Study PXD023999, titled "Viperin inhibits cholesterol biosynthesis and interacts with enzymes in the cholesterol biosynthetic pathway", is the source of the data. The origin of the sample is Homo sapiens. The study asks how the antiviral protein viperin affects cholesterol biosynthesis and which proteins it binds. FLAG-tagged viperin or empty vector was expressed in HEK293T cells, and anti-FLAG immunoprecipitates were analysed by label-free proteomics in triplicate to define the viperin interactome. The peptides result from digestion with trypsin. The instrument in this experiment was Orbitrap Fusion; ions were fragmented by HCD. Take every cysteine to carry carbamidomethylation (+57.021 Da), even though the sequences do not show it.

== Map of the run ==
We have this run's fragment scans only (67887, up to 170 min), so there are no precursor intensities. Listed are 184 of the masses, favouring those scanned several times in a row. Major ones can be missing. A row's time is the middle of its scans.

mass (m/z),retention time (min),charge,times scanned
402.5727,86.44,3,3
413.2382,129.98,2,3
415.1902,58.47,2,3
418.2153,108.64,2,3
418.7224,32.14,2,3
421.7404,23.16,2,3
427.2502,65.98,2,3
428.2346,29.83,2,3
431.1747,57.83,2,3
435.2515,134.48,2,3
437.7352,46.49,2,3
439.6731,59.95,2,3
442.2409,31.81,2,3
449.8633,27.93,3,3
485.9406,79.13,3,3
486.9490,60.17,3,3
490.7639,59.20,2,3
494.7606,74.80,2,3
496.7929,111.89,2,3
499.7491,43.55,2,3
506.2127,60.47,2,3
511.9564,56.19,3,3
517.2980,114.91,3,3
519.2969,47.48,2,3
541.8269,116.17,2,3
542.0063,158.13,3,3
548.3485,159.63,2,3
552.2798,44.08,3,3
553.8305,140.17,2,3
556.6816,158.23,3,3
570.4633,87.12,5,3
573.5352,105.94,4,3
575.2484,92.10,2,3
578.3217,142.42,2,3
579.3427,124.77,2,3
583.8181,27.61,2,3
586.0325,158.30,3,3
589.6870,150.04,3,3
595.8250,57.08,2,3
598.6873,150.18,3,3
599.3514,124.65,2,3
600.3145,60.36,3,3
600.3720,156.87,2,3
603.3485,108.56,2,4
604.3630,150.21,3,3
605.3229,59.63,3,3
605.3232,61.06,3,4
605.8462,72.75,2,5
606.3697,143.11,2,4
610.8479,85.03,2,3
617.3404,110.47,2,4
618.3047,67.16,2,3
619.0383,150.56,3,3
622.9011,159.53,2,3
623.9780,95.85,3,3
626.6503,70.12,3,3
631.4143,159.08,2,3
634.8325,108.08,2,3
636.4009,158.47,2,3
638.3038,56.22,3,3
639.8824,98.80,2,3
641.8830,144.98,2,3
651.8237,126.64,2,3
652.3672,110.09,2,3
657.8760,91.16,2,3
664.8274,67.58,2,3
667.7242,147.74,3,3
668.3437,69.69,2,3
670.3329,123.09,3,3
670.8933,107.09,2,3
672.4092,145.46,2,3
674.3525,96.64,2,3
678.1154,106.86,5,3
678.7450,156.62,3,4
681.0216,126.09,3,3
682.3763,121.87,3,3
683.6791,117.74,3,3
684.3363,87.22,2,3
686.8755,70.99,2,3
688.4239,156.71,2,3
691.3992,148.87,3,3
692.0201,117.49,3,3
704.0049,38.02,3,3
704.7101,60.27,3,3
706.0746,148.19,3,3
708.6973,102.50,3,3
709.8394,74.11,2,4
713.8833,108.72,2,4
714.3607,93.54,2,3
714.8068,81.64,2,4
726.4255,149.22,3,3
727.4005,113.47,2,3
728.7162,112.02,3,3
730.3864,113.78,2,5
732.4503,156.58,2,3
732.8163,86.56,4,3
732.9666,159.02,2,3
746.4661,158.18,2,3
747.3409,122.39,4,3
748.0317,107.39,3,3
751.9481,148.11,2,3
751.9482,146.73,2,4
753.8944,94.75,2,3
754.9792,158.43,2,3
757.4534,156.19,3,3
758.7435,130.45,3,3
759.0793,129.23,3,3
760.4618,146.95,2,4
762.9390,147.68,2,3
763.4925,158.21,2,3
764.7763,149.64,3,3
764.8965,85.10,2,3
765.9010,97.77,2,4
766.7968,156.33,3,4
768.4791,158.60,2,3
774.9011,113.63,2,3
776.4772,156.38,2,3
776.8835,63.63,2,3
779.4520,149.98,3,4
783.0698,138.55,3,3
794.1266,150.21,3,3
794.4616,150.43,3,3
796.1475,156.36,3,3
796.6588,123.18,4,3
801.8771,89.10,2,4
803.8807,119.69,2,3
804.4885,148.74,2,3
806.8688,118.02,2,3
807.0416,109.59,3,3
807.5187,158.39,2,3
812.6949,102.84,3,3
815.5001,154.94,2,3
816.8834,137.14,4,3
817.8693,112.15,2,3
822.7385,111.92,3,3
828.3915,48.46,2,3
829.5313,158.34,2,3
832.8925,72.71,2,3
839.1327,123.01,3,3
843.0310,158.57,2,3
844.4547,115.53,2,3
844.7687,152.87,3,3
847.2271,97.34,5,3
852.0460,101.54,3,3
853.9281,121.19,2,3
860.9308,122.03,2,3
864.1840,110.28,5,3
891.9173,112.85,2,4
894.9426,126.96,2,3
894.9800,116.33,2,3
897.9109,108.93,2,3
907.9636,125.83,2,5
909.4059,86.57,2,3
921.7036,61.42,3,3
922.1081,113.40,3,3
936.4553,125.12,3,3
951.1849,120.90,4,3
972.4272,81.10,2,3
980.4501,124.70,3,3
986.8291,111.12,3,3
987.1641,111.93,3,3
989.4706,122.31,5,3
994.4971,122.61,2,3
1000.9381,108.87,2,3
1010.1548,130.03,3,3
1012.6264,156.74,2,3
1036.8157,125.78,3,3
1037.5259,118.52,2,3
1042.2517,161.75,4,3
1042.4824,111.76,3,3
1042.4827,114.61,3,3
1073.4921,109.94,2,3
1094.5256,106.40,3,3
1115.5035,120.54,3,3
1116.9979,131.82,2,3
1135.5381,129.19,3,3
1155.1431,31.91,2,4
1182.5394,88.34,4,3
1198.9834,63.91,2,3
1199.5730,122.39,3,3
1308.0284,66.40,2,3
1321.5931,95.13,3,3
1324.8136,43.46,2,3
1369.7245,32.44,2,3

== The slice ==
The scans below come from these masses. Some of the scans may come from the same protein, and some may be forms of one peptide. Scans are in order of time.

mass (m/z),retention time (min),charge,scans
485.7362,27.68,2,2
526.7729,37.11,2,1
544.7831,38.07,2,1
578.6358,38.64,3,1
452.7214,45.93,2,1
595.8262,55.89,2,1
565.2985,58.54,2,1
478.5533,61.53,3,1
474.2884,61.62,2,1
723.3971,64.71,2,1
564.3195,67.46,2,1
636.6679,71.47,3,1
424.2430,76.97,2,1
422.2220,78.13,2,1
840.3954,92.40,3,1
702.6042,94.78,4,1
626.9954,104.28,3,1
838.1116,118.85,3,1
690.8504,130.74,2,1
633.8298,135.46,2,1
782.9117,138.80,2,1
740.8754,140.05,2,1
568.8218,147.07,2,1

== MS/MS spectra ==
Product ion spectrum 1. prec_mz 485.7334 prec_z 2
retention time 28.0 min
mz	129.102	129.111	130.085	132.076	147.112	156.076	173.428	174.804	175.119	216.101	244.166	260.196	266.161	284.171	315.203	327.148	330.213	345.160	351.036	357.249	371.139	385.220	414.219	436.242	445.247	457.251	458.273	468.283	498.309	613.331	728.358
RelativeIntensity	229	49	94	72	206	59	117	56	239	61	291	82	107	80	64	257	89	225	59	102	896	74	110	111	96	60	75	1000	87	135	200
Peptide: NQDDLTHK
How sure: 99%
Other contenders: none
Protein: DNA-directed RNA polymerase II subunit RPB1 (POLR2A, P24928)
Annotation: 147.112 [y1] | 284.171 [y2] | 385.220 [y3] | 498.309 [y4] | 613.331 [y5] | 728.358 [y6] | 129.102 [y1-H2O] | 130.085 [y1-NH3] | 266.161 [y2-H2O]

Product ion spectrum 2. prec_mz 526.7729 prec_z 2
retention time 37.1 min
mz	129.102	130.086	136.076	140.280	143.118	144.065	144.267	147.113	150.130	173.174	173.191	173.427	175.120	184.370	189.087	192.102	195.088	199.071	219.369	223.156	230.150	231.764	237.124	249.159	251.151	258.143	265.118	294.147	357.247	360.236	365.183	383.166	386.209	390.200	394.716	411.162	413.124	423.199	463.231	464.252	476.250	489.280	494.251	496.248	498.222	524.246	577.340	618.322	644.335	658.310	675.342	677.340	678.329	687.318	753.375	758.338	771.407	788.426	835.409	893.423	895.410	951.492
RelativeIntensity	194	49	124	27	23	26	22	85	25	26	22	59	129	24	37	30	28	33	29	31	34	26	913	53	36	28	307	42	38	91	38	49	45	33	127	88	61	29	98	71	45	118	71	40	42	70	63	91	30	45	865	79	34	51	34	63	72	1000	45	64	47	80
Peptide: TYLGEEGKR
How sure: 99%
Other contenders: none
Protein: N-terminal Xaa-Pro-Lys N-methyltransferase 1 (NTMT1, Q9BV86)
Annotation: 175.120 [y1] | 360.236 [y3] | 489.280 [y4] | 618.322 [y5] | 675.342 [y6] | 788.426 [y7] | 394.716 [y7 2+] | 951.492 [y8] | 476.250 [y8 2+] | 265.118 [b2] | 658.310 [y6-NH3] | 771.407 [y7-NH3] | 386.209 [y7-NH3 2+] | 237.124 [a2] | 136.076 [immonium Y]

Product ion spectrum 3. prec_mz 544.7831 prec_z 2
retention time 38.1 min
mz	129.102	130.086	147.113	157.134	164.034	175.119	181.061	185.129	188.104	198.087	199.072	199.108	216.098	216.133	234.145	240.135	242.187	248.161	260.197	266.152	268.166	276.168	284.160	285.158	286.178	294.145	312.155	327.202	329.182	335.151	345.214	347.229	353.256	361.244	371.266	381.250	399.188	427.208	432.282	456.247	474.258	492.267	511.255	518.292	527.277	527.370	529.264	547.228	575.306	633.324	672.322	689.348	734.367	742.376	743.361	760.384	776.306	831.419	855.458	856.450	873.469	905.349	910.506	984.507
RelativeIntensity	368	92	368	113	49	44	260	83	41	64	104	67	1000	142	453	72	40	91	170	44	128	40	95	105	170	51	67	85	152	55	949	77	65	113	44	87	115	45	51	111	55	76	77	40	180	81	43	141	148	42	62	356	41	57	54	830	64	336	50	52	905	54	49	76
Peptide: SQLANTEPTK
How sure: 99%
Other contenders: none
Protein: Hypoxia-inducible lipid droplet-associated protein (HILPDA, Q9Y5L2)
Annotation: 147.113 [y1] | 248.161 [y2] | 345.214 [y3] | 474.258 [y4] | 575.306 [y5] | 689.348 [y6] | 760.384 [y7] | 873.469 [y8] | 216.098 [b2] | 329.182 [b3] | 129.102 [y1-H2O] | 130.086 [y1-NH3] | 327.202 [y3-H2O] | 456.247 [y4-H2O] | 672.322 [y6-NH3] | 742.376 [y7-H2O] | 743.361 [y7-NH3] | 855.458 [y8-H2O] | 856.450 [y8-NH3] | 984.507 [y9-NH3] | 492.267 [y9-H2O 2+] | 198.087 [b2-H2O] | 199.072 [b2-NH3] | 312.155 [b3-NH3] | 188.104 [a2] | 157.134 [internal-LA-CO] | 185.129 [internal-LA] | 199.108 [internal-PT]

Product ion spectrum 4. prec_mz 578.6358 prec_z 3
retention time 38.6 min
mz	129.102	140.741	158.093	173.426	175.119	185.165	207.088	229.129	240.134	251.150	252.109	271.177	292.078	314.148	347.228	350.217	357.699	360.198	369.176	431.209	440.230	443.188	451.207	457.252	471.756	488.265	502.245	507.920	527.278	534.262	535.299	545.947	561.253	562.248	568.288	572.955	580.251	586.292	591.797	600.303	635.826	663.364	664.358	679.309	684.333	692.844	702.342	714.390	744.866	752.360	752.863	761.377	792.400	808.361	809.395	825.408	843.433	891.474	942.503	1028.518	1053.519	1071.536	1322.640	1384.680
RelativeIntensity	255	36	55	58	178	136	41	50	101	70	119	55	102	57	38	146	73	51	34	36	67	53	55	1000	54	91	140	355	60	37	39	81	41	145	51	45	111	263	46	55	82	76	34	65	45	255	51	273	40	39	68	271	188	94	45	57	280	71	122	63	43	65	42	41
Peptide: VLHNAQEVEKEPGQR
How sure: 99%
Other contenders: none
Protein: DNA ligase 3 (LIG3, P49916)
Annotation: 175.119 [y1] | 360.198 [y3] | 457.252 [y4] | 229.129 [y4 2+] | 586.292 [y5] | 714.390 [y6] | 357.699 [y6 2+] | 843.433 [y7] | 942.503 [y8] | 471.756 [y8 2+] | 1071.536 [y9] | 600.303 [y10 2+] | 635.826 [y11 2+] | 1384.680 [y12] | 692.844 [y12 2+] | 761.377 [y13 2+] | 507.920 [y13 3+] | 350.217 [b3] | 535.299 [b5] | 663.364 [b6] | 792.400 [b7] | 891.474 [b8] | 158.093 [y1-NH3] | 440.230 [y4-NH3] | 568.288 [y5-H2O] | 1053.519 [y9-H2O] | 527.278 [y9-H2O 2+] | 591.797 [y10-NH3 2+] | 684.333 [y12-NH3 2+] | 752.360 [y13-H2O 2+] | 752.863 [y13-NH3 2+] | 809.395 [y14-NH3 2+] | 502.245 [b9-NH3 2+] | 185.165 [a2] | 572.955 [parent-NH3 3+] | 251.150 [internal-LH] | 252.109 [internal-HN] | 314.148 [internal-NAQ] | 443.188 [internal-NAQE] | 451.207 [internal-HNAQ]

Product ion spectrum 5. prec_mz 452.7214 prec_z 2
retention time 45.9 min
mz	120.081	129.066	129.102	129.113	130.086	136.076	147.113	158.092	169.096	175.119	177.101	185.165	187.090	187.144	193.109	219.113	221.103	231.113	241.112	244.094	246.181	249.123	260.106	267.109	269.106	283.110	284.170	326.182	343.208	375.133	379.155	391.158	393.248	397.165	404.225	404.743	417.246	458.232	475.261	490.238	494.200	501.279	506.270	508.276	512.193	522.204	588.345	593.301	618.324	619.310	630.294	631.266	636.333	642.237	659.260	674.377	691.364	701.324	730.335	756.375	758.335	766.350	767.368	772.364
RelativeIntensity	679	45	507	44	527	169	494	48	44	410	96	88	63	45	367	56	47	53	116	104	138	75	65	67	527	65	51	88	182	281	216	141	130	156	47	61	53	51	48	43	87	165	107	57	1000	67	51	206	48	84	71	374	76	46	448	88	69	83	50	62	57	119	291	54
Peptide: HMQDFVK
How sure: 99%
Other contenders: none
Protein: Prenylcysteine oxidase 1-like (PCYOX1L, Q8NBM8)
Annotation: 147.113 [y1] | 246.181 [y2] | 393.248 [y3] | 508.276 [y4] | 636.333 [y5] | 767.368 [y6] | 269.106 [b2] | 397.165 [b3] | 512.193 [b4] | 659.260 [b5] | 758.335 [b6] | 129.102 [y1-H2O] | 130.086 [y1-NH3] | 618.324 [y5-H2O] | 619.310 [y5-NH3] | 379.155 [b3-H2O] | 642.237 [b5-NH3] | 241.112 [a2] | 631.266 [a5] | 730.335 [a6] | 244.094 [internal-QD] | 260.106 [internal-MQ] | 375.133 [internal-MQD] | 391.158 [internal-QDF] | 522.204 [internal-MQDF] | 120.081 [immonium F]

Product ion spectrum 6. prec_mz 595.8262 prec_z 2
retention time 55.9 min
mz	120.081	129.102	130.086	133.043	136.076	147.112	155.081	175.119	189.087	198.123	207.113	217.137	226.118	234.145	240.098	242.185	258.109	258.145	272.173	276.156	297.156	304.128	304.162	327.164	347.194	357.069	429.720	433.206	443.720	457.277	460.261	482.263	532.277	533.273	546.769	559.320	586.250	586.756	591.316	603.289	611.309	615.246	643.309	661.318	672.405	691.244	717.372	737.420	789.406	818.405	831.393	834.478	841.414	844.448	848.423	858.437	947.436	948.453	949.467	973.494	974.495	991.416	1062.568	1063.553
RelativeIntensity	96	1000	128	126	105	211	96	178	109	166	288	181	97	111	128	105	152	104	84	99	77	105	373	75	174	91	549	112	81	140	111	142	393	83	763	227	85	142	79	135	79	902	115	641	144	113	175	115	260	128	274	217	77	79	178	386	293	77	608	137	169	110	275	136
Peptide: KLTMEQIAEK
How sure: 99%
Other contenders: none
Protein: DNA-directed RNA polymerase II subunit RPB1 (POLR2A, P24928)
Annotation: 147.112 [y1] | 276.156 [y2] | 347.194 [y3] | 717.372 [y6] | 848.423 [y7] | 949.467 [y8] | 1062.568 [y9] | 242.185 [b2] | 844.448 [b7] | 129.102 [y1-H2O] | 130.086 [y1-NH3] | 258.145 [y2-H2O] | 831.393 [y7-NH3]

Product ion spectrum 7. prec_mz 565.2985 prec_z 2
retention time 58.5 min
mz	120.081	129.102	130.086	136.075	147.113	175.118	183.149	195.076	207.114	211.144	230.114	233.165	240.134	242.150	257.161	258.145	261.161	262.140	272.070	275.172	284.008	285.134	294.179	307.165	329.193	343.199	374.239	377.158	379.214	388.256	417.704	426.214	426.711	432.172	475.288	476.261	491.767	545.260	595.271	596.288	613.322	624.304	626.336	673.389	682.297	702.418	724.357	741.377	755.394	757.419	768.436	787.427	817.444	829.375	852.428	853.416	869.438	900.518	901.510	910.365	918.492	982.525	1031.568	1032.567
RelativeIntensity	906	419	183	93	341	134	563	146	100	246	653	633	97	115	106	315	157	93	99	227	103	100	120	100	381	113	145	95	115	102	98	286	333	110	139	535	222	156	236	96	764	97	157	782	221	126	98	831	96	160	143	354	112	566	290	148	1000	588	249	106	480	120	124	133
Peptide: FLQQHFGPR
How sure: 99%
Other contenders: none
Protein: Prenylcysteine oxidase 1-like (PCYOX1L, Q8NBM8)
Annotation: 175.118 [y1] | 329.193 [y3] | 476.261 [y4] | 613.322 [y5] | 307.165 [y5 2+] | 741.377 [y6] | 869.438 [y7] | 982.525 [y8] | 491.767 [y8 2+] | 261.161 [b2] | 596.288 [y5-NH3] | 724.357 [y6-NH3] | 426.711 [y7-NH3 2+] | 233.165 [a2] | 120.081 [immonium F]

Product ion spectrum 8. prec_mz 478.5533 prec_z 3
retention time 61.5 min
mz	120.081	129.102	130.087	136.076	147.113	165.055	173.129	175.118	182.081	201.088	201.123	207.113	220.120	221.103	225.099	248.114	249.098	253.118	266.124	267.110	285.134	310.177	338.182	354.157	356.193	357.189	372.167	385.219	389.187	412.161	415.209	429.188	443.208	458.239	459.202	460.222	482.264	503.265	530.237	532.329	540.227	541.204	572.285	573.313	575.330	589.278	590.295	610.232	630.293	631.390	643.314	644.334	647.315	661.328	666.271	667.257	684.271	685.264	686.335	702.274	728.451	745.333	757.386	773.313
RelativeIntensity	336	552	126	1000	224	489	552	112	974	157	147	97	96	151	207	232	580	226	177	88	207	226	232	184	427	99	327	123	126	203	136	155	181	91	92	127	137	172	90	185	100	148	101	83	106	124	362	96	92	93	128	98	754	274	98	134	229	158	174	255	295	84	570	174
Peptide: QHYESGAASFHSL
How sure: 99%
Other contenders: none
Protein: Prenylcysteine oxidase 1-like (PCYOX1L, Q8NBM8)
Annotation: 356.193 [y3] | 503.265 [y4] | 590.295 [y5] | 661.328 [y6] | 266.124 [b2] | 429.188 [b3] | 702.274 [b6] | 773.313 [b7] | 201.123 [y2-H2O] | 338.182 [y3-H2O] | 572.285 [y5-H2O] | 643.314 [y6-H2O] | 248.114 [b2-H2O] | 249.098 [b2-NH3] | 412.161 [b3-NH3] | 540.227 [b4-H2O] | 541.204 [b4-NH3] | 684.271 [b6-H2O] | 685.264 [b6-NH3] | 354.157 [internal-SFH-H2O] | 372.167 [internal-SFH] | 120.081 [immonium F] | 136.076 [immonium Y]

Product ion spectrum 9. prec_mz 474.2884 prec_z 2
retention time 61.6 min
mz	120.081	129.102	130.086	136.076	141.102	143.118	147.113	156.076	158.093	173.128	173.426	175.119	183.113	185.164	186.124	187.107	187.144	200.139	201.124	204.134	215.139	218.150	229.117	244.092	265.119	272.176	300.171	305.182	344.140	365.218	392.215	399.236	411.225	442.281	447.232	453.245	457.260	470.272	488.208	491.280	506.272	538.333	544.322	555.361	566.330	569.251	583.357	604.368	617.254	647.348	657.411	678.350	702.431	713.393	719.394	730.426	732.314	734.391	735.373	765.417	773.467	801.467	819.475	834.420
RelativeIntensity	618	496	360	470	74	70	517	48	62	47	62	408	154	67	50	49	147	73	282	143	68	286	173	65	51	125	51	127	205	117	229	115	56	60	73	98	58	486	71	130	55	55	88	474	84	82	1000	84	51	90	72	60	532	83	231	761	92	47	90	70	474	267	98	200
Peptide: RIEAIFAK
How sure: 99%
Other contenders: none
Protein: Calmodulin-regulated spectrin-associated protein 3 (CAMSAP3, Q9P1Y5)
Annotation: 147.113 [y1] | 218.150 [y2] | 365.218 [y3] | 399.236 [b3] | 470.272 [b4] | 583.357 [b5] | 730.426 [b6] | 801.467 [b7] | 129.102 [y1-H2O] | 130.086 [y1-NH3] | 200.139 [y2-H2O] | 201.124 [y2-NH3] | 453.245 [b4-NH3] | 566.330 [b5-NH3] | 713.393 [b6-NH3] | 442.281 [a4] | 555.361 [a5] | 702.431 [a6] | 773.467 [a7] | 120.081 [immonium F]

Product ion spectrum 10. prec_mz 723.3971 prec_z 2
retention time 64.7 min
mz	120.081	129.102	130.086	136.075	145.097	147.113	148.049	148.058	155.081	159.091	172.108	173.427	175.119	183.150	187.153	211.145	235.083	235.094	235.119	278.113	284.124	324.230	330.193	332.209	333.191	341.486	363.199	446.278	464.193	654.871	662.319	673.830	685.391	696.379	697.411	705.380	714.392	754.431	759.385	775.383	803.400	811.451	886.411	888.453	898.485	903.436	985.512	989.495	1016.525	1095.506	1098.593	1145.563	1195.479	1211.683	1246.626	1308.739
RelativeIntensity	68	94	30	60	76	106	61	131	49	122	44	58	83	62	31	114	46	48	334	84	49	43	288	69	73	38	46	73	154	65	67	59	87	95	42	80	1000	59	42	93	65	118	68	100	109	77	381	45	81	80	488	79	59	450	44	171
Peptide: HPLLSSGGPQSPLR
How sure: 99%
Other contenders: none
Protein: Calmodulin-regulated spectrin-associated protein 3 (CAMSAP3, Q9P1Y5)
Annotation: 175.119 [y1] | 697.411 [y6] | 754.431 [y7] | 811.451 [y8] | 898.485 [y9] | 985.512 [y10] | 1098.593 [y11] | 1211.683 [y12] | 1308.739 [y13] | 654.871 [y13 2+] | 235.119 [b2] | 330.193 [b3-H2O] | 714.392 [parent-H2O 2+] | 155.081 [internal-GP] | 183.150 [internal-PL-CO] | 211.145 [internal-PL] | 324.230 [internal-PLL]

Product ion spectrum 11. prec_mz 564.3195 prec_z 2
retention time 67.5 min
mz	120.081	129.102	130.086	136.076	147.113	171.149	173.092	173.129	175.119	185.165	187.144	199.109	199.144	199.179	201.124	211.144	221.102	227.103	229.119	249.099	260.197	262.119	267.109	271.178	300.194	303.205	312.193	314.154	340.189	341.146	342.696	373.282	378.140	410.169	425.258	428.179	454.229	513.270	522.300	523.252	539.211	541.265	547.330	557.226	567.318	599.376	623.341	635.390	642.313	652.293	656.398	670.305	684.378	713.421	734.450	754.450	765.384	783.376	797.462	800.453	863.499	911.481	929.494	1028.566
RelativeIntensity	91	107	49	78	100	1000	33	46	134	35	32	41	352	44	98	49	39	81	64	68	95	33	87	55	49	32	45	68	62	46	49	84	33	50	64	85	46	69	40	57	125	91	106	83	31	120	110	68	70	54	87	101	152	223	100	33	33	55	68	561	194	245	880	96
Peptide: VVESGGPEILK
How sure: 99%
Other contenders: none
Protein: HEAT repeat-containing protein 1 (HEATR1, Q9H583)
Annotation: 147.113 [y1] | 260.197 [y2] | 373.282 [y3] | 599.376 [y5] | 300.194 [y5 2+] | 656.398 [y6] | 713.421 [y7] | 800.453 [y8] | 929.494 [y9] | 1028.566 [y10] | 199.144 [b2] | 129.102 [y1-H2O] | 130.086 [y1-NH3] | 911.481 [y9-H2O] | 454.229 [b5-H2O] | 171.149 [a2] | 199.109 [internal-PE-CO] | 201.124 [internal-VE-CO] | 227.103 [internal-PE] | 229.119 [internal-VE] | 340.189 [internal-PEI] | 341.146 [internal-GGPE]

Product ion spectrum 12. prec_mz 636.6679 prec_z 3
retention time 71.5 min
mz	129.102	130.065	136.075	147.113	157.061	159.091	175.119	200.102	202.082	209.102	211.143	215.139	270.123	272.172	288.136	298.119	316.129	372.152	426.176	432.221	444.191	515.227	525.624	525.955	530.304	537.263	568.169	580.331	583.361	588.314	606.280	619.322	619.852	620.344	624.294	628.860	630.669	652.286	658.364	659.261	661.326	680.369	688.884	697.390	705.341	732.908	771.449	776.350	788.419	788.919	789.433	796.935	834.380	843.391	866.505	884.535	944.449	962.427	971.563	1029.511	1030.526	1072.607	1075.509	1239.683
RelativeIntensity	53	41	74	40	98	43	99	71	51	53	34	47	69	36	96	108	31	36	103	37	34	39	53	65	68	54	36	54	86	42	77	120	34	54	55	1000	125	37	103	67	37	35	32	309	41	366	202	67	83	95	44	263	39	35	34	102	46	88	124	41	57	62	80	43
Peptide: EWQAHPLYGSRPTLPR
How sure: 99%
Other contenders: none
Protein: Prenylcysteine oxidase 1-like (PCYOX1L, Q8NBM8)
Annotation: 175.119 [y1] | 272.172 [y2] | 583.361 [y5] | 580.331 [y10 2+] | 628.860 [y11 2+] | 697.390 [y12 2+] | 732.908 [y13 2+] | 796.935 [y14 2+] | 316.129 [b2] | 444.191 [b3] | 515.227 [b4] | 652.286 [b5] | 1239.683 [y11-NH3] | 619.852 [y11-H2O 2+] | 620.344 [y11-NH3 2+] | 688.884 [y12-NH3 2+] | 788.419 [y14-NH3 2+] | 298.119 [b2-H2O] | 426.176 [b3-H2O] | 288.136 [a2] | 624.294 [a5] | 630.669 [parent-H2O 3+] | 200.102 [internal-QA] | 209.102 [internal-AH] | 211.143 [internal-PL] | 215.139 [internal-TL] | 136.075 [immonium Y] | 159.091 [immonium W] | 788.919 [y14-NH3 2+ isotope]

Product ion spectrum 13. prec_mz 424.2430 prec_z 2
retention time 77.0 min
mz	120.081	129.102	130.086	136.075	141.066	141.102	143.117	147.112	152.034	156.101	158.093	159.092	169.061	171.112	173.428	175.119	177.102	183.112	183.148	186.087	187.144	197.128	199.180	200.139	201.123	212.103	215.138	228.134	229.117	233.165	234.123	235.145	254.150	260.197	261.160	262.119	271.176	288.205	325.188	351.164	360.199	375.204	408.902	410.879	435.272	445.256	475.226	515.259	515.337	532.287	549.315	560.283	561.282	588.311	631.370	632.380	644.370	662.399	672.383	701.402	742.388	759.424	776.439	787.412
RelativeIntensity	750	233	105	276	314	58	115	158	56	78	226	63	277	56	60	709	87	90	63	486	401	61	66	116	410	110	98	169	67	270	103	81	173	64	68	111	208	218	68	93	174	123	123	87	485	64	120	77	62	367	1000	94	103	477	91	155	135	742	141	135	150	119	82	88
Peptide: ANINFLR
How sure: 99%
Other contenders: none
Protein: DNA-directed RNA polymerase III subunit RPC1 (POLR3A, O14802)
Annotation: 175.119 [y1] | 288.205 [y2] | 435.272 [y3] | 549.315 [y4] | 662.399 [y5] | 776.439 [y6] | 186.087 [b2] | 560.283 [b5] | 532.287 [y4-NH3] | 169.061 [b2-NH3] | 158.093 [a2] | 271.176 [a3] | 200.139 [internal-NI-CO] | 228.134 [internal-NI] | 233.165 [internal-FL-CO] | 234.123 [internal-NF-CO] | 261.160 [internal-FL] | 262.119 [internal-NF] | 375.204 [internal-INF] | 120.081 [immonium F]

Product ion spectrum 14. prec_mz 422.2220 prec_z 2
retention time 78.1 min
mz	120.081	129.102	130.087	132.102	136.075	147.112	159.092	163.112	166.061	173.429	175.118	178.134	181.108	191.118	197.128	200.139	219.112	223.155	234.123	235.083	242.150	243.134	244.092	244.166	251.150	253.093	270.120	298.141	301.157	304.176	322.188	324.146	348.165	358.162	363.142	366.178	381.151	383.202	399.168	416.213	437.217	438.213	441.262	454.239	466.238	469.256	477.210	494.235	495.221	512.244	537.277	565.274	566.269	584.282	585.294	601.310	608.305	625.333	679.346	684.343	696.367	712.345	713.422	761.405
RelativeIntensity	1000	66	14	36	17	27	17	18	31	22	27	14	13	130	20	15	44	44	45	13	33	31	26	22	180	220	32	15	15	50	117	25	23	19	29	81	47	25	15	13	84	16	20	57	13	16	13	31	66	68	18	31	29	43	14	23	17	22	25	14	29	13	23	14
Peptide: FALHDQL
How sure: 99%
Other contenders: none
Protein: Prenylcysteine oxidase 1-like (PCYOX1L, Q8NBM8)
Annotation: 132.102 [y1] | 512.244 [y4] | 625.333 [y5] | 696.367 [y6] | 219.112 [b2] | 469.256 [b4] | 584.282 [b5] | 712.345 [b6] | 242.150 [y2-H2O] | 243.134 [y2-NH3] | 358.162 [y3-NH3] | 494.235 [y4-H2O] | 495.221 [y4-NH3] | 608.305 [y5-NH3] | 679.346 [y6-NH3] | 566.269 [b5-H2O] | 348.165 [b6-NH3 2+] | 191.118 [a2] | 441.262 [a4] | 684.343 [a6] | 223.155 [internal-LH-CO] | 244.092 [internal-DQ] | 251.150 [internal-LH] | 253.093 [internal-HD] | 322.188 [internal-ALH] | 366.178 [internal-LHD] | 381.151 [internal-HDQ] | 437.217 [internal-ALHD] | 120.081 [immonium F]

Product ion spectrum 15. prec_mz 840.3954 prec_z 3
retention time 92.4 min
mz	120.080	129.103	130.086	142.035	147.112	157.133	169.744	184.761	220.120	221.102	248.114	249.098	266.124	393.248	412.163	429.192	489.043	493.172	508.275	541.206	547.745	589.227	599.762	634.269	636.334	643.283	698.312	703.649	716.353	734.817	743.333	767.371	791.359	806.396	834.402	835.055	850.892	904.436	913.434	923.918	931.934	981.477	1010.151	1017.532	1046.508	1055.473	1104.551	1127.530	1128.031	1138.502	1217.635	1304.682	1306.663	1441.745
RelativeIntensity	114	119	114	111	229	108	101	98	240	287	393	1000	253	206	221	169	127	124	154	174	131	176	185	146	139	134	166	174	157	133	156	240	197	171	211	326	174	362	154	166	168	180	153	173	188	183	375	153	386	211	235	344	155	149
Against scan 8, the neutral mass is about 1085.53 Da heavier. The peaks in common include that scan's b2 and b3. Shifted by that mass: scan 8's y3 to 1441.745 (y12 here).
Peptide: QHYESGAASFHSLSLHMQDFVK
How sure: 99%
Other contenders: none
Protein: Prenylcysteine oxidase 1-like (PCYOX1L, Q8NBM8)
Annotation: 147.112 [y1] | 393.248 [y3] | 508.275 [y4] | 636.334 [y5] | 767.371 [y6] | 904.436 [y7] | 1017.532 [y8] | 1104.551 [y9] | 1217.635 [y10] | 1304.682 [y11] | 1441.745 [y12] | 981.477 [y18 2+] | 1127.530 [y20 2+] | 266.124 [b2] | 429.192 [b3] | 129.103 [y1-H2O] | 130.086 [y1-NH3] | 248.114 [b2-H2O] | 249.098 [b2-NH3] | 412.163 [b3-NH3] | 541.206 [b4-NH3] | 743.333 [b14-NH3 2+] | 1055.473 [b19-NH3 2+] | 834.402 [parent-H2O 3+] | 120.080 [immonium F] | 1128.031 [y20 2+ isotope]

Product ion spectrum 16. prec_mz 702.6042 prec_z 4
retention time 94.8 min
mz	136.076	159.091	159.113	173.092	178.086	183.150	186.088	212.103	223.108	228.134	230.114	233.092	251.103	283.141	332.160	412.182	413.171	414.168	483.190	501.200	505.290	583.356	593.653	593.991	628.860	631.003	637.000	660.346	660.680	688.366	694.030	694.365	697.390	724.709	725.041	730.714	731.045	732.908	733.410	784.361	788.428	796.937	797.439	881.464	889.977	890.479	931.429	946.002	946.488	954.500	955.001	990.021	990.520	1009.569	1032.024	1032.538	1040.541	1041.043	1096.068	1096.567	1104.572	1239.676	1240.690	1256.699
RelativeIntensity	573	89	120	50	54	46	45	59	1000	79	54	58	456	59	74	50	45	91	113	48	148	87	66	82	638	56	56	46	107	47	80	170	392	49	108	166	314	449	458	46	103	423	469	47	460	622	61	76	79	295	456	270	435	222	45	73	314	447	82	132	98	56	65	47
Against scan 12, the neutral mass is about 899.41 Da heavier. Recurring here: that scan's y5, y11 2+, y12 2+, y13 2+ and y14 2+.
Peptide: SYYSVQTAEWQAHPLYGSRPTLPR
How sure: 99%
Other contenders: none
Protein: Prenylcysteine oxidase 1-like (PCYOX1L, Q8NBM8)
Annotation: 583.356 [y5] | 628.860 [y11 2+] | 697.390 [y12 2+] | 732.908 [y13 2+] | 796.937 [y14 2+] | 889.977 [y15 2+] | 593.653 [y15 3+] | 954.500 [y16 2+] | 990.021 [y17 2+] | 660.346 [y17 3+] | 1040.541 [y18 2+] | 694.030 [y18 3+] | 1104.572 [y19 2+] | 251.103 [b2] | 414.168 [b3] | 501.200 [b4] | 1239.676 [y11-NH3] | 788.428 [y14-NH3 2+] | 881.464 [y15-NH3 2+] | 1032.024 [y18-NH3 2+] | 233.092 [b2-H2O] | 483.190 [b4-H2O] | 223.108 [a2] | 173.092 [internal-TA] | 212.103 [internal-QT-H2O] | 228.134 [internal-VQ] | 230.114 [internal-QT] | 136.076 [immonium Y] | 159.091 [immonium W] | 593.991 [y15 3+ isotope] | 660.680 [y17 3+ isotope] | 694.365 [y18 3+ isotope] | 733.410 [y13 2+ isotope] | 797.439 [y14 2+ isotope] | 890.479 [y15 2+ isotope] | 955.001 [y16 2+ isotope] | 990.520 [y17 2+ isotope] | 1041.043 [y18 2+ isotope]

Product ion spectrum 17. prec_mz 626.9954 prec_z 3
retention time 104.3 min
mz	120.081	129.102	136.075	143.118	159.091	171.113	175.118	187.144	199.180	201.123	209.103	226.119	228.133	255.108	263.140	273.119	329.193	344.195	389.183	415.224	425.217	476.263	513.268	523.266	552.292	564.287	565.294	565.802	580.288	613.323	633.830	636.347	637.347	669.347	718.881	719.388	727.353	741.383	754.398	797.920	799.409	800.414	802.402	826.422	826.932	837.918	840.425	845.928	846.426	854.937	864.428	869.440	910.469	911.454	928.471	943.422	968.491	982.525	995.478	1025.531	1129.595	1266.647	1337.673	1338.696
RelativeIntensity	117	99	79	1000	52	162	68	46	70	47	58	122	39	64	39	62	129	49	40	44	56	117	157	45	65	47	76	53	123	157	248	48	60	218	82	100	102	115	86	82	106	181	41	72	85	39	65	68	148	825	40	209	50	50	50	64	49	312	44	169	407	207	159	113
Relative to scan 7, this peptide measures about 749.38 Da heavier. Recurring here: that scan's y1, y3, y4, y6, y7 and y8.
Peptide: GIGGSAVAHFLQQHFGPR
How sure: 99%
Other contenders: none
Protein: Prenylcysteine oxidase 1-like (PCYOX1L, Q8NBM8)
Annotation: 175.118 [y1] | 329.193 [y3] | 476.263 [y4] | 741.383 [y6] | 869.440 [y7] | 982.525 [y8] | 1129.595 [y9] | 565.294 [y9 2+] | 1337.673 [y11] | 669.347 [y11 2+] | 718.881 [y12 2+] | 754.398 [y13 2+] | 797.920 [y14 2+] | 826.422 [y15 2+] | 854.937 [y16 2+] | 171.113 [b2] | 228.133 [b3] | 613.323 [b8] | 1266.647 [b13] | 633.830 [b13 2+] | 845.928 [y16-H2O 2+] | 846.426 [y16-NH3 2+] | 425.217 [b6-H2O] | 143.118 [a2] | 209.103 [internal-AH] | 273.119 [internal-GGSA] | 120.081 [immonium F] | 719.388 [y12 2+ isotope]

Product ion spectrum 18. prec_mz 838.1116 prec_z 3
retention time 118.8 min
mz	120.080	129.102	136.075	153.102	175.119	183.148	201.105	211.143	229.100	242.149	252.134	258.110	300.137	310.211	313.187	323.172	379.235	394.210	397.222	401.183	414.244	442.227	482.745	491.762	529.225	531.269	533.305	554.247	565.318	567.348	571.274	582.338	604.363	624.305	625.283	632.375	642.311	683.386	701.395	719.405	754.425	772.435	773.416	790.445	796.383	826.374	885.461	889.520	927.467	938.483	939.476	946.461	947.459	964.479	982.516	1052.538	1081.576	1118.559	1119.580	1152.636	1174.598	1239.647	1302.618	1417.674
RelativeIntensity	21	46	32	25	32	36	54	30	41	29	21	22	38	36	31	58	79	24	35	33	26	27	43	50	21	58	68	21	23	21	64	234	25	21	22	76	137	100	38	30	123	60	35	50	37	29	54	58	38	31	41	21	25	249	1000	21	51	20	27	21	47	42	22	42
Peptide: LAQEEAPGPAPLVSAVPMATPAPAAR
How sure: 99%
Other contenders: none
Protein: Calmodulin-regulated spectrin-associated protein 3 (CAMSAP3, Q9P1Y5)
Annotation: 175.119 [y1] | 414.244 [y4] | 582.338 [y6] | 683.386 [y7] | 754.425 [y8] | 885.461 [y9] | 982.516 [y10] | 491.762 [y10 2+] | 1081.576 [y11] | 1152.636 [y12] | 1239.647 [y13] | 313.187 [b3] | 442.227 [b4] | 571.274 [b5] | 642.311 [b6] | 796.383 [b8] | 964.479 [b10] | 1174.598 [b12] | 397.222 [y4-NH3] | 565.318 [y6-NH3] | 554.247 [b5-NH3] | 624.305 [b6-H2O] | 625.283 [b6-NH3] | 946.461 [b10-H2O] | 947.459 [b10-NH3] | 183.148 [internal-PL-CO] | 201.105 [internal-PM-CO] | 211.143 [internal-PL] | 229.100 [internal-PM] | 252.134 [internal-PGP] | 258.110 [internal-QE] | 300.137 [internal-PMA] | 310.211 [internal-PLV] | 323.172 [internal-APGP] | 379.235 [internal-PAPL] | 401.183 [internal-PMAT] | 533.305 [internal-PGPAPL] | 567.348 [internal-PLVSAV]

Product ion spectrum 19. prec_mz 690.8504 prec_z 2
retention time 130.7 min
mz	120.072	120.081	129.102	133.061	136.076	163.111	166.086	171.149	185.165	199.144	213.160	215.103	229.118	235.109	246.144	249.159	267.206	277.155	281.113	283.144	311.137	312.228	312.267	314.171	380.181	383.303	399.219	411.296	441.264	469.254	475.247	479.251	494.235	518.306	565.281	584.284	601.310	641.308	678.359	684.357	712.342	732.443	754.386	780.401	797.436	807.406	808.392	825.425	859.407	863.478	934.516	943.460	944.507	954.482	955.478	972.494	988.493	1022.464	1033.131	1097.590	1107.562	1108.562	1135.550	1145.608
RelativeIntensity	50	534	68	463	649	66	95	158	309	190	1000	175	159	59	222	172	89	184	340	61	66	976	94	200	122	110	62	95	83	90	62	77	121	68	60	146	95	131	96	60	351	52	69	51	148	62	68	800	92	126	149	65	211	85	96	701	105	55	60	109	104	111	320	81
Against scan 14, this peptide measures about 537.26 Da heavier. The peaks in common include scan 14's b4, b5 and b6.
Peptide: FALHDQLFYLN
How sure: 99%
Other contenders: none
Protein: Prenylcysteine oxidase 1-like (PCYOX1L, Q8NBM8)
Annotation: 133.061 [y1] | 246.144 [y2] | 469.254 [b4] | 584.284 [b5] | 712.342 [b6] | 825.425 [b7] | 972.494 [b8] | 1135.550 [b9] | 229.118 [y2-NH3] | 807.406 [b7-H2O] | 808.392 [b7-NH3] | 954.482 [b8-H2O] | 441.264 [a4] | 797.436 [a7] | 1107.562 [a9] | 249.159 [internal-YL-CO] | 277.155 [internal-YL] | 283.144 [internal-FY-CO] | 311.137 [internal-FY] | 494.235 [internal-LHDQ] | 120.081 [immonium F] | 136.076 [immonium Y] | 955.478 [b8-H2O isotope] | 1108.562 [a9 isotope]

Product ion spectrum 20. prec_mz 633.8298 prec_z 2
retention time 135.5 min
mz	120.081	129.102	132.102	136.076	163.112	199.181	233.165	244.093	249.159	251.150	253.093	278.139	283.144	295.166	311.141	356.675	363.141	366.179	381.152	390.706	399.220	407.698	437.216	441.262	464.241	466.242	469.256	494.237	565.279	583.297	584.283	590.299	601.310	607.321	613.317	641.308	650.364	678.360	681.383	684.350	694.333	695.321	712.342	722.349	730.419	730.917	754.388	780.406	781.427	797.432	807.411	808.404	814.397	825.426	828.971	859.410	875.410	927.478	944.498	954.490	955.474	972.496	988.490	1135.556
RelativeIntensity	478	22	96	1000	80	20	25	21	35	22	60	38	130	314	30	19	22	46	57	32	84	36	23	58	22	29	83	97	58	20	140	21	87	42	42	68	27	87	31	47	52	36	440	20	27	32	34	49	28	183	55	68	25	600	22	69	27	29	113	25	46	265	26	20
Relative to scan 19, this peptide measures about 114.04 Da lighter. The peaks in common include that scan's b4, b5, b6, b7, b8 and b9. Shifted by that mass: that scan's y2 to 132.102 (y1 here).
Peptide: FALHDQLFYL
How sure: 99%
Other contenders: none
Protein: Prenylcysteine oxidase 1-like (PCYOX1L, Q8NBM8)
Annotation: 132.102 [y1] | 295.166 [y2] | 469.256 [b4] | 584.283 [b5] | 712.342 [b6] | 356.675 [b6 2+] | 825.426 [b7] | 972.496 [b8] | 1135.556 [b9] | 694.333 [b6-H2O] | 695.321 [b6-NH3] | 807.411 [b7-H2O] | 808.404 [b7-NH3] | 954.490 [b8-H2O] | 955.474 [b8-NH3] | 441.262 [a4] | 684.350 [a6] | 797.432 [a7] | 944.498 [a8] | 244.093 [internal-DQ] | 251.150 [internal-LH] | 253.093 [internal-HD] | 283.144 [internal-FY-CO] | 311.141 [internal-FY] | 366.179 [internal-LHD] | 381.152 [internal-HDQ] | 437.216 [internal-ALHD] | 494.237 [internal-LHDQ] | 120.081 [immonium F] | 136.076 [immonium Y]

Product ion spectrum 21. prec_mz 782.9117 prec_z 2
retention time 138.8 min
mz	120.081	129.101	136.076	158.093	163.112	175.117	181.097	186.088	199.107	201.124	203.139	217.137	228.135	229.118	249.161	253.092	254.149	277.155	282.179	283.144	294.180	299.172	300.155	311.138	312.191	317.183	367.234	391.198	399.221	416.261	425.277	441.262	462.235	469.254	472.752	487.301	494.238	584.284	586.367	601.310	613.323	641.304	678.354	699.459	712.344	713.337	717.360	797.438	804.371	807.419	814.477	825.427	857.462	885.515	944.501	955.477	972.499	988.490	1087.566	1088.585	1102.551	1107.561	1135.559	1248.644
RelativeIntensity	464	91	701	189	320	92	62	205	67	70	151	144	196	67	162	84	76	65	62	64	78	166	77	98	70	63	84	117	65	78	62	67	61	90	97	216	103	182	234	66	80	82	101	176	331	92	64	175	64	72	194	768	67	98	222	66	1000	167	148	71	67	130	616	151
Compared with scan 19, the neutral mass is about 184.12 Da heavier. Shared peaks include scan 19's b4, b5, b6, b7, b8 and b9. Moved by the same mass: scan 19's y1 to 317.183 (y3 here).
Peptide: FALHDQLFYLNAL
How sure: 99%
Other contenders: none
Protein: Prenylcysteine oxidase 1-like (PCYOX1L, Q8NBM8)
Annotation: 203.139 [y2] | 317.183 [y3] | 469.254 [b4] | 584.284 [b5] | 712.344 [b6] | 825.427 [b7] | 972.499 [b8] | 1135.559 [b9] | 1248.644 [b10] | 717.360 [b12 2+] | 299.172 [y3-H2O] | 300.155 [y3-NH3] | 807.419 [b7-H2O] | 955.477 [b8-NH3] | 441.262 [a4] | 944.501 [a8] | 1107.561 [a9] | 158.093 [internal-NA-CO] | 186.088 [internal-NA] | 228.135 [internal-LN] | 249.161 [internal-YL-CO] | 253.092 [internal-HD] | 277.155 [internal-YL] | 283.144 [internal-FY-CO] | 311.138 [internal-FY] | 391.198 [internal-YLN] | 462.235 [internal-YLNA] | 494.238 [internal-LHDQ] | 120.081 [immonium F] | 136.076 [immonium Y]

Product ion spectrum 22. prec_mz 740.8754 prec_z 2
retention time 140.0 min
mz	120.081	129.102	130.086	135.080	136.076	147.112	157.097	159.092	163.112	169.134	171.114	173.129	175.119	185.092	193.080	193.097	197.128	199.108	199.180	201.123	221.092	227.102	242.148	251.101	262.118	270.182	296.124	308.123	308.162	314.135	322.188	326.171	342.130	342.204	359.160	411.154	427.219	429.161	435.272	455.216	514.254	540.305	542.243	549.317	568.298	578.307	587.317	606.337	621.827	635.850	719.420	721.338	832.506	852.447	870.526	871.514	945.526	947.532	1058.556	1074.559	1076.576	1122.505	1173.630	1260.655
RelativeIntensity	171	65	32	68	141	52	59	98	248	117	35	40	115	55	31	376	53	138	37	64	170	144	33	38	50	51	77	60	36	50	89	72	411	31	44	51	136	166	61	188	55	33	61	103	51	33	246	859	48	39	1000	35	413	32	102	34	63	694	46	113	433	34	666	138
Peptide: GYSPEDIIGNIFR
How sure: 99%
Other contenders: none
Protein: Replication factor C subunit 2 (RFC2, P35250)
Annotation: 175.119 [y1] | 322.188 [y2] | 435.272 [y3] | 549.317 [y4] | 606.337 [y5] | 719.420 [y6] | 832.506 [y7] | 947.532 [y8] | 1076.576 [y9] | 1173.630 [y10] | 587.317 [y10 2+] | 1260.655 [y11] | 221.092 [b2] | 308.123 [b3] | 1058.556 [y9-H2O] | 578.307 [y10-H2O 2+] | 621.827 [y11-H2O 2+] | 193.097 [a2] | 157.097 [internal-SP-CO] | 171.114 [internal-IG] | 185.092 [internal-SP] | 199.108 [internal-PE-CO] | 227.102 [internal-PE] | 251.101 [internal-YS] | 296.124 [internal-SPE-H2O] | 314.135 [internal-SPE] | 342.130 [internal-PED] | 342.204 [internal-DII] | 429.161 [internal-SPED] | 455.216 [internal-PEDI] | 568.298 [internal-PEDII] | 120.081 [immonium F] | 136.076 [immonium Y]

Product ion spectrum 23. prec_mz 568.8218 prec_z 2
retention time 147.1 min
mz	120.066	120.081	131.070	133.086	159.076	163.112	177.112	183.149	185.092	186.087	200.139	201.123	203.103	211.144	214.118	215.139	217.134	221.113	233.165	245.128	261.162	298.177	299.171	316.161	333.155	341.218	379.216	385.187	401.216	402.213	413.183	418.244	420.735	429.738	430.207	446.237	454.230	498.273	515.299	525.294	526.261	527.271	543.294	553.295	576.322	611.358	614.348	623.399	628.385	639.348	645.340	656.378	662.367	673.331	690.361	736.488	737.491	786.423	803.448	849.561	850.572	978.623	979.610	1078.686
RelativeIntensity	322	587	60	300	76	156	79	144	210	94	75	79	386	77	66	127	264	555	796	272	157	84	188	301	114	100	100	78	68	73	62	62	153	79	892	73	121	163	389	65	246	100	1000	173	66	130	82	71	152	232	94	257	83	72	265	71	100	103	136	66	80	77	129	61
Peptide: LFPFANILTT
How sure: 99%
Other contenders: none
Protein: Prenylcysteine oxidase 1-like (PCYOX1L, Q8NBM8)
Annotation: 120.066 [y1] | 221.113 [y2] | 261.162 [b2] | 576.322 [b5] | 690.361 [b6] | 803.448 [b7] | 203.103 [y2-H2O] | 614.348 [y6-H2O] | 673.331 [b6-NH3] | 786.423 [b7-NH3] | 233.165 [a2] | 662.367 [a6] | 299.171 [internal-ANI] | 333.155 [internal-FAN] | 341.218 [internal-NIL] | 430.207 [internal-PFAN] | 543.294 [internal-PFANI] | 656.378 [internal-PFANIL] | 120.081 [immonium F]

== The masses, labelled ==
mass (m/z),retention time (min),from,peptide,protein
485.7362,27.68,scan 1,NQDDLTHK,POLR2A
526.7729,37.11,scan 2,TYLGEEGKR,NTMT1
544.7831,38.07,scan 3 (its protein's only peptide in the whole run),SQLANTEPTK,HILPDA (rests on one peptide)
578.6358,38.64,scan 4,VLHNAQEVEKEPGQR,LIG3
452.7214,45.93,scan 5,HMQDFVK,PCYOX1L
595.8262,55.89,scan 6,KLTMEQIAEK,POLR2A
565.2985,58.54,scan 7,FLQQHFGPR,PCYOX1L
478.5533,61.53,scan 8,QHYESGAASFHSL,PCYOX1L
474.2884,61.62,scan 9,RIEAIFAK,CAMSAP3
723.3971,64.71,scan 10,HPLLSSGGPQSPLR,CAMSAP3
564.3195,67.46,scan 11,VVESGGPEILK,HEATR1
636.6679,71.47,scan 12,EWQAHPLYGSRPTLPR,PCYOX1L
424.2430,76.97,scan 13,ANINFLR,POLR3A
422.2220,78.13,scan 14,FALHDQL,PCYOX1L
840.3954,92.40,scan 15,QHYESGAASFHSLSLHMQDFVK,PCYOX1L
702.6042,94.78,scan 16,SYYSVQTAEWQAHPLYGSRPTLPR,PCYOX1L
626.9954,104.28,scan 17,GIGGSAVAHFLQQHFGPR,PCYOX1L
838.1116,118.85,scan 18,LAQEEAPGPAPLVSAVPMATPAPAAR,CAMSAP3
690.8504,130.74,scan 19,FALHDQLFYLN,PCYOX1L
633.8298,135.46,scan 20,FALHDQLFYL,PCYOX1L
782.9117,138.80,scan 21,FALHDQLFYLNAL,PCYOX1L
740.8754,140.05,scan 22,GYSPEDIIGNIFR,RFC2
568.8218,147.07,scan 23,LFPFANILTT,PCYOX1L

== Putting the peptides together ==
- Scans 1 and 6: 2 peptides of DNA-directed RNA polymerase II subunit RPB1 (POLR2A, P24928). These scans cover residues 272-279 and 1225-1234 of its 1970 residues.
- Scans 5, 7, 8, 12, 14, 15, 16, 17, 19, 20, 21 and 23: 12 peptides of Prenylcysteine oxidase 1-like (PCYOX1L, Q8NBM8). These scans cover residues 35-52, 75-96, 353-362 and 413-449 of its 494 residues.
- Scans 9, 10 and 18: 3 peptides of Calmodulin-regulated spectrin-associated protein 3 (CAMSAP3, Q9P1Y5). These scans cover residues 358-371, 620-627 and 938-963 of its 1249 residues.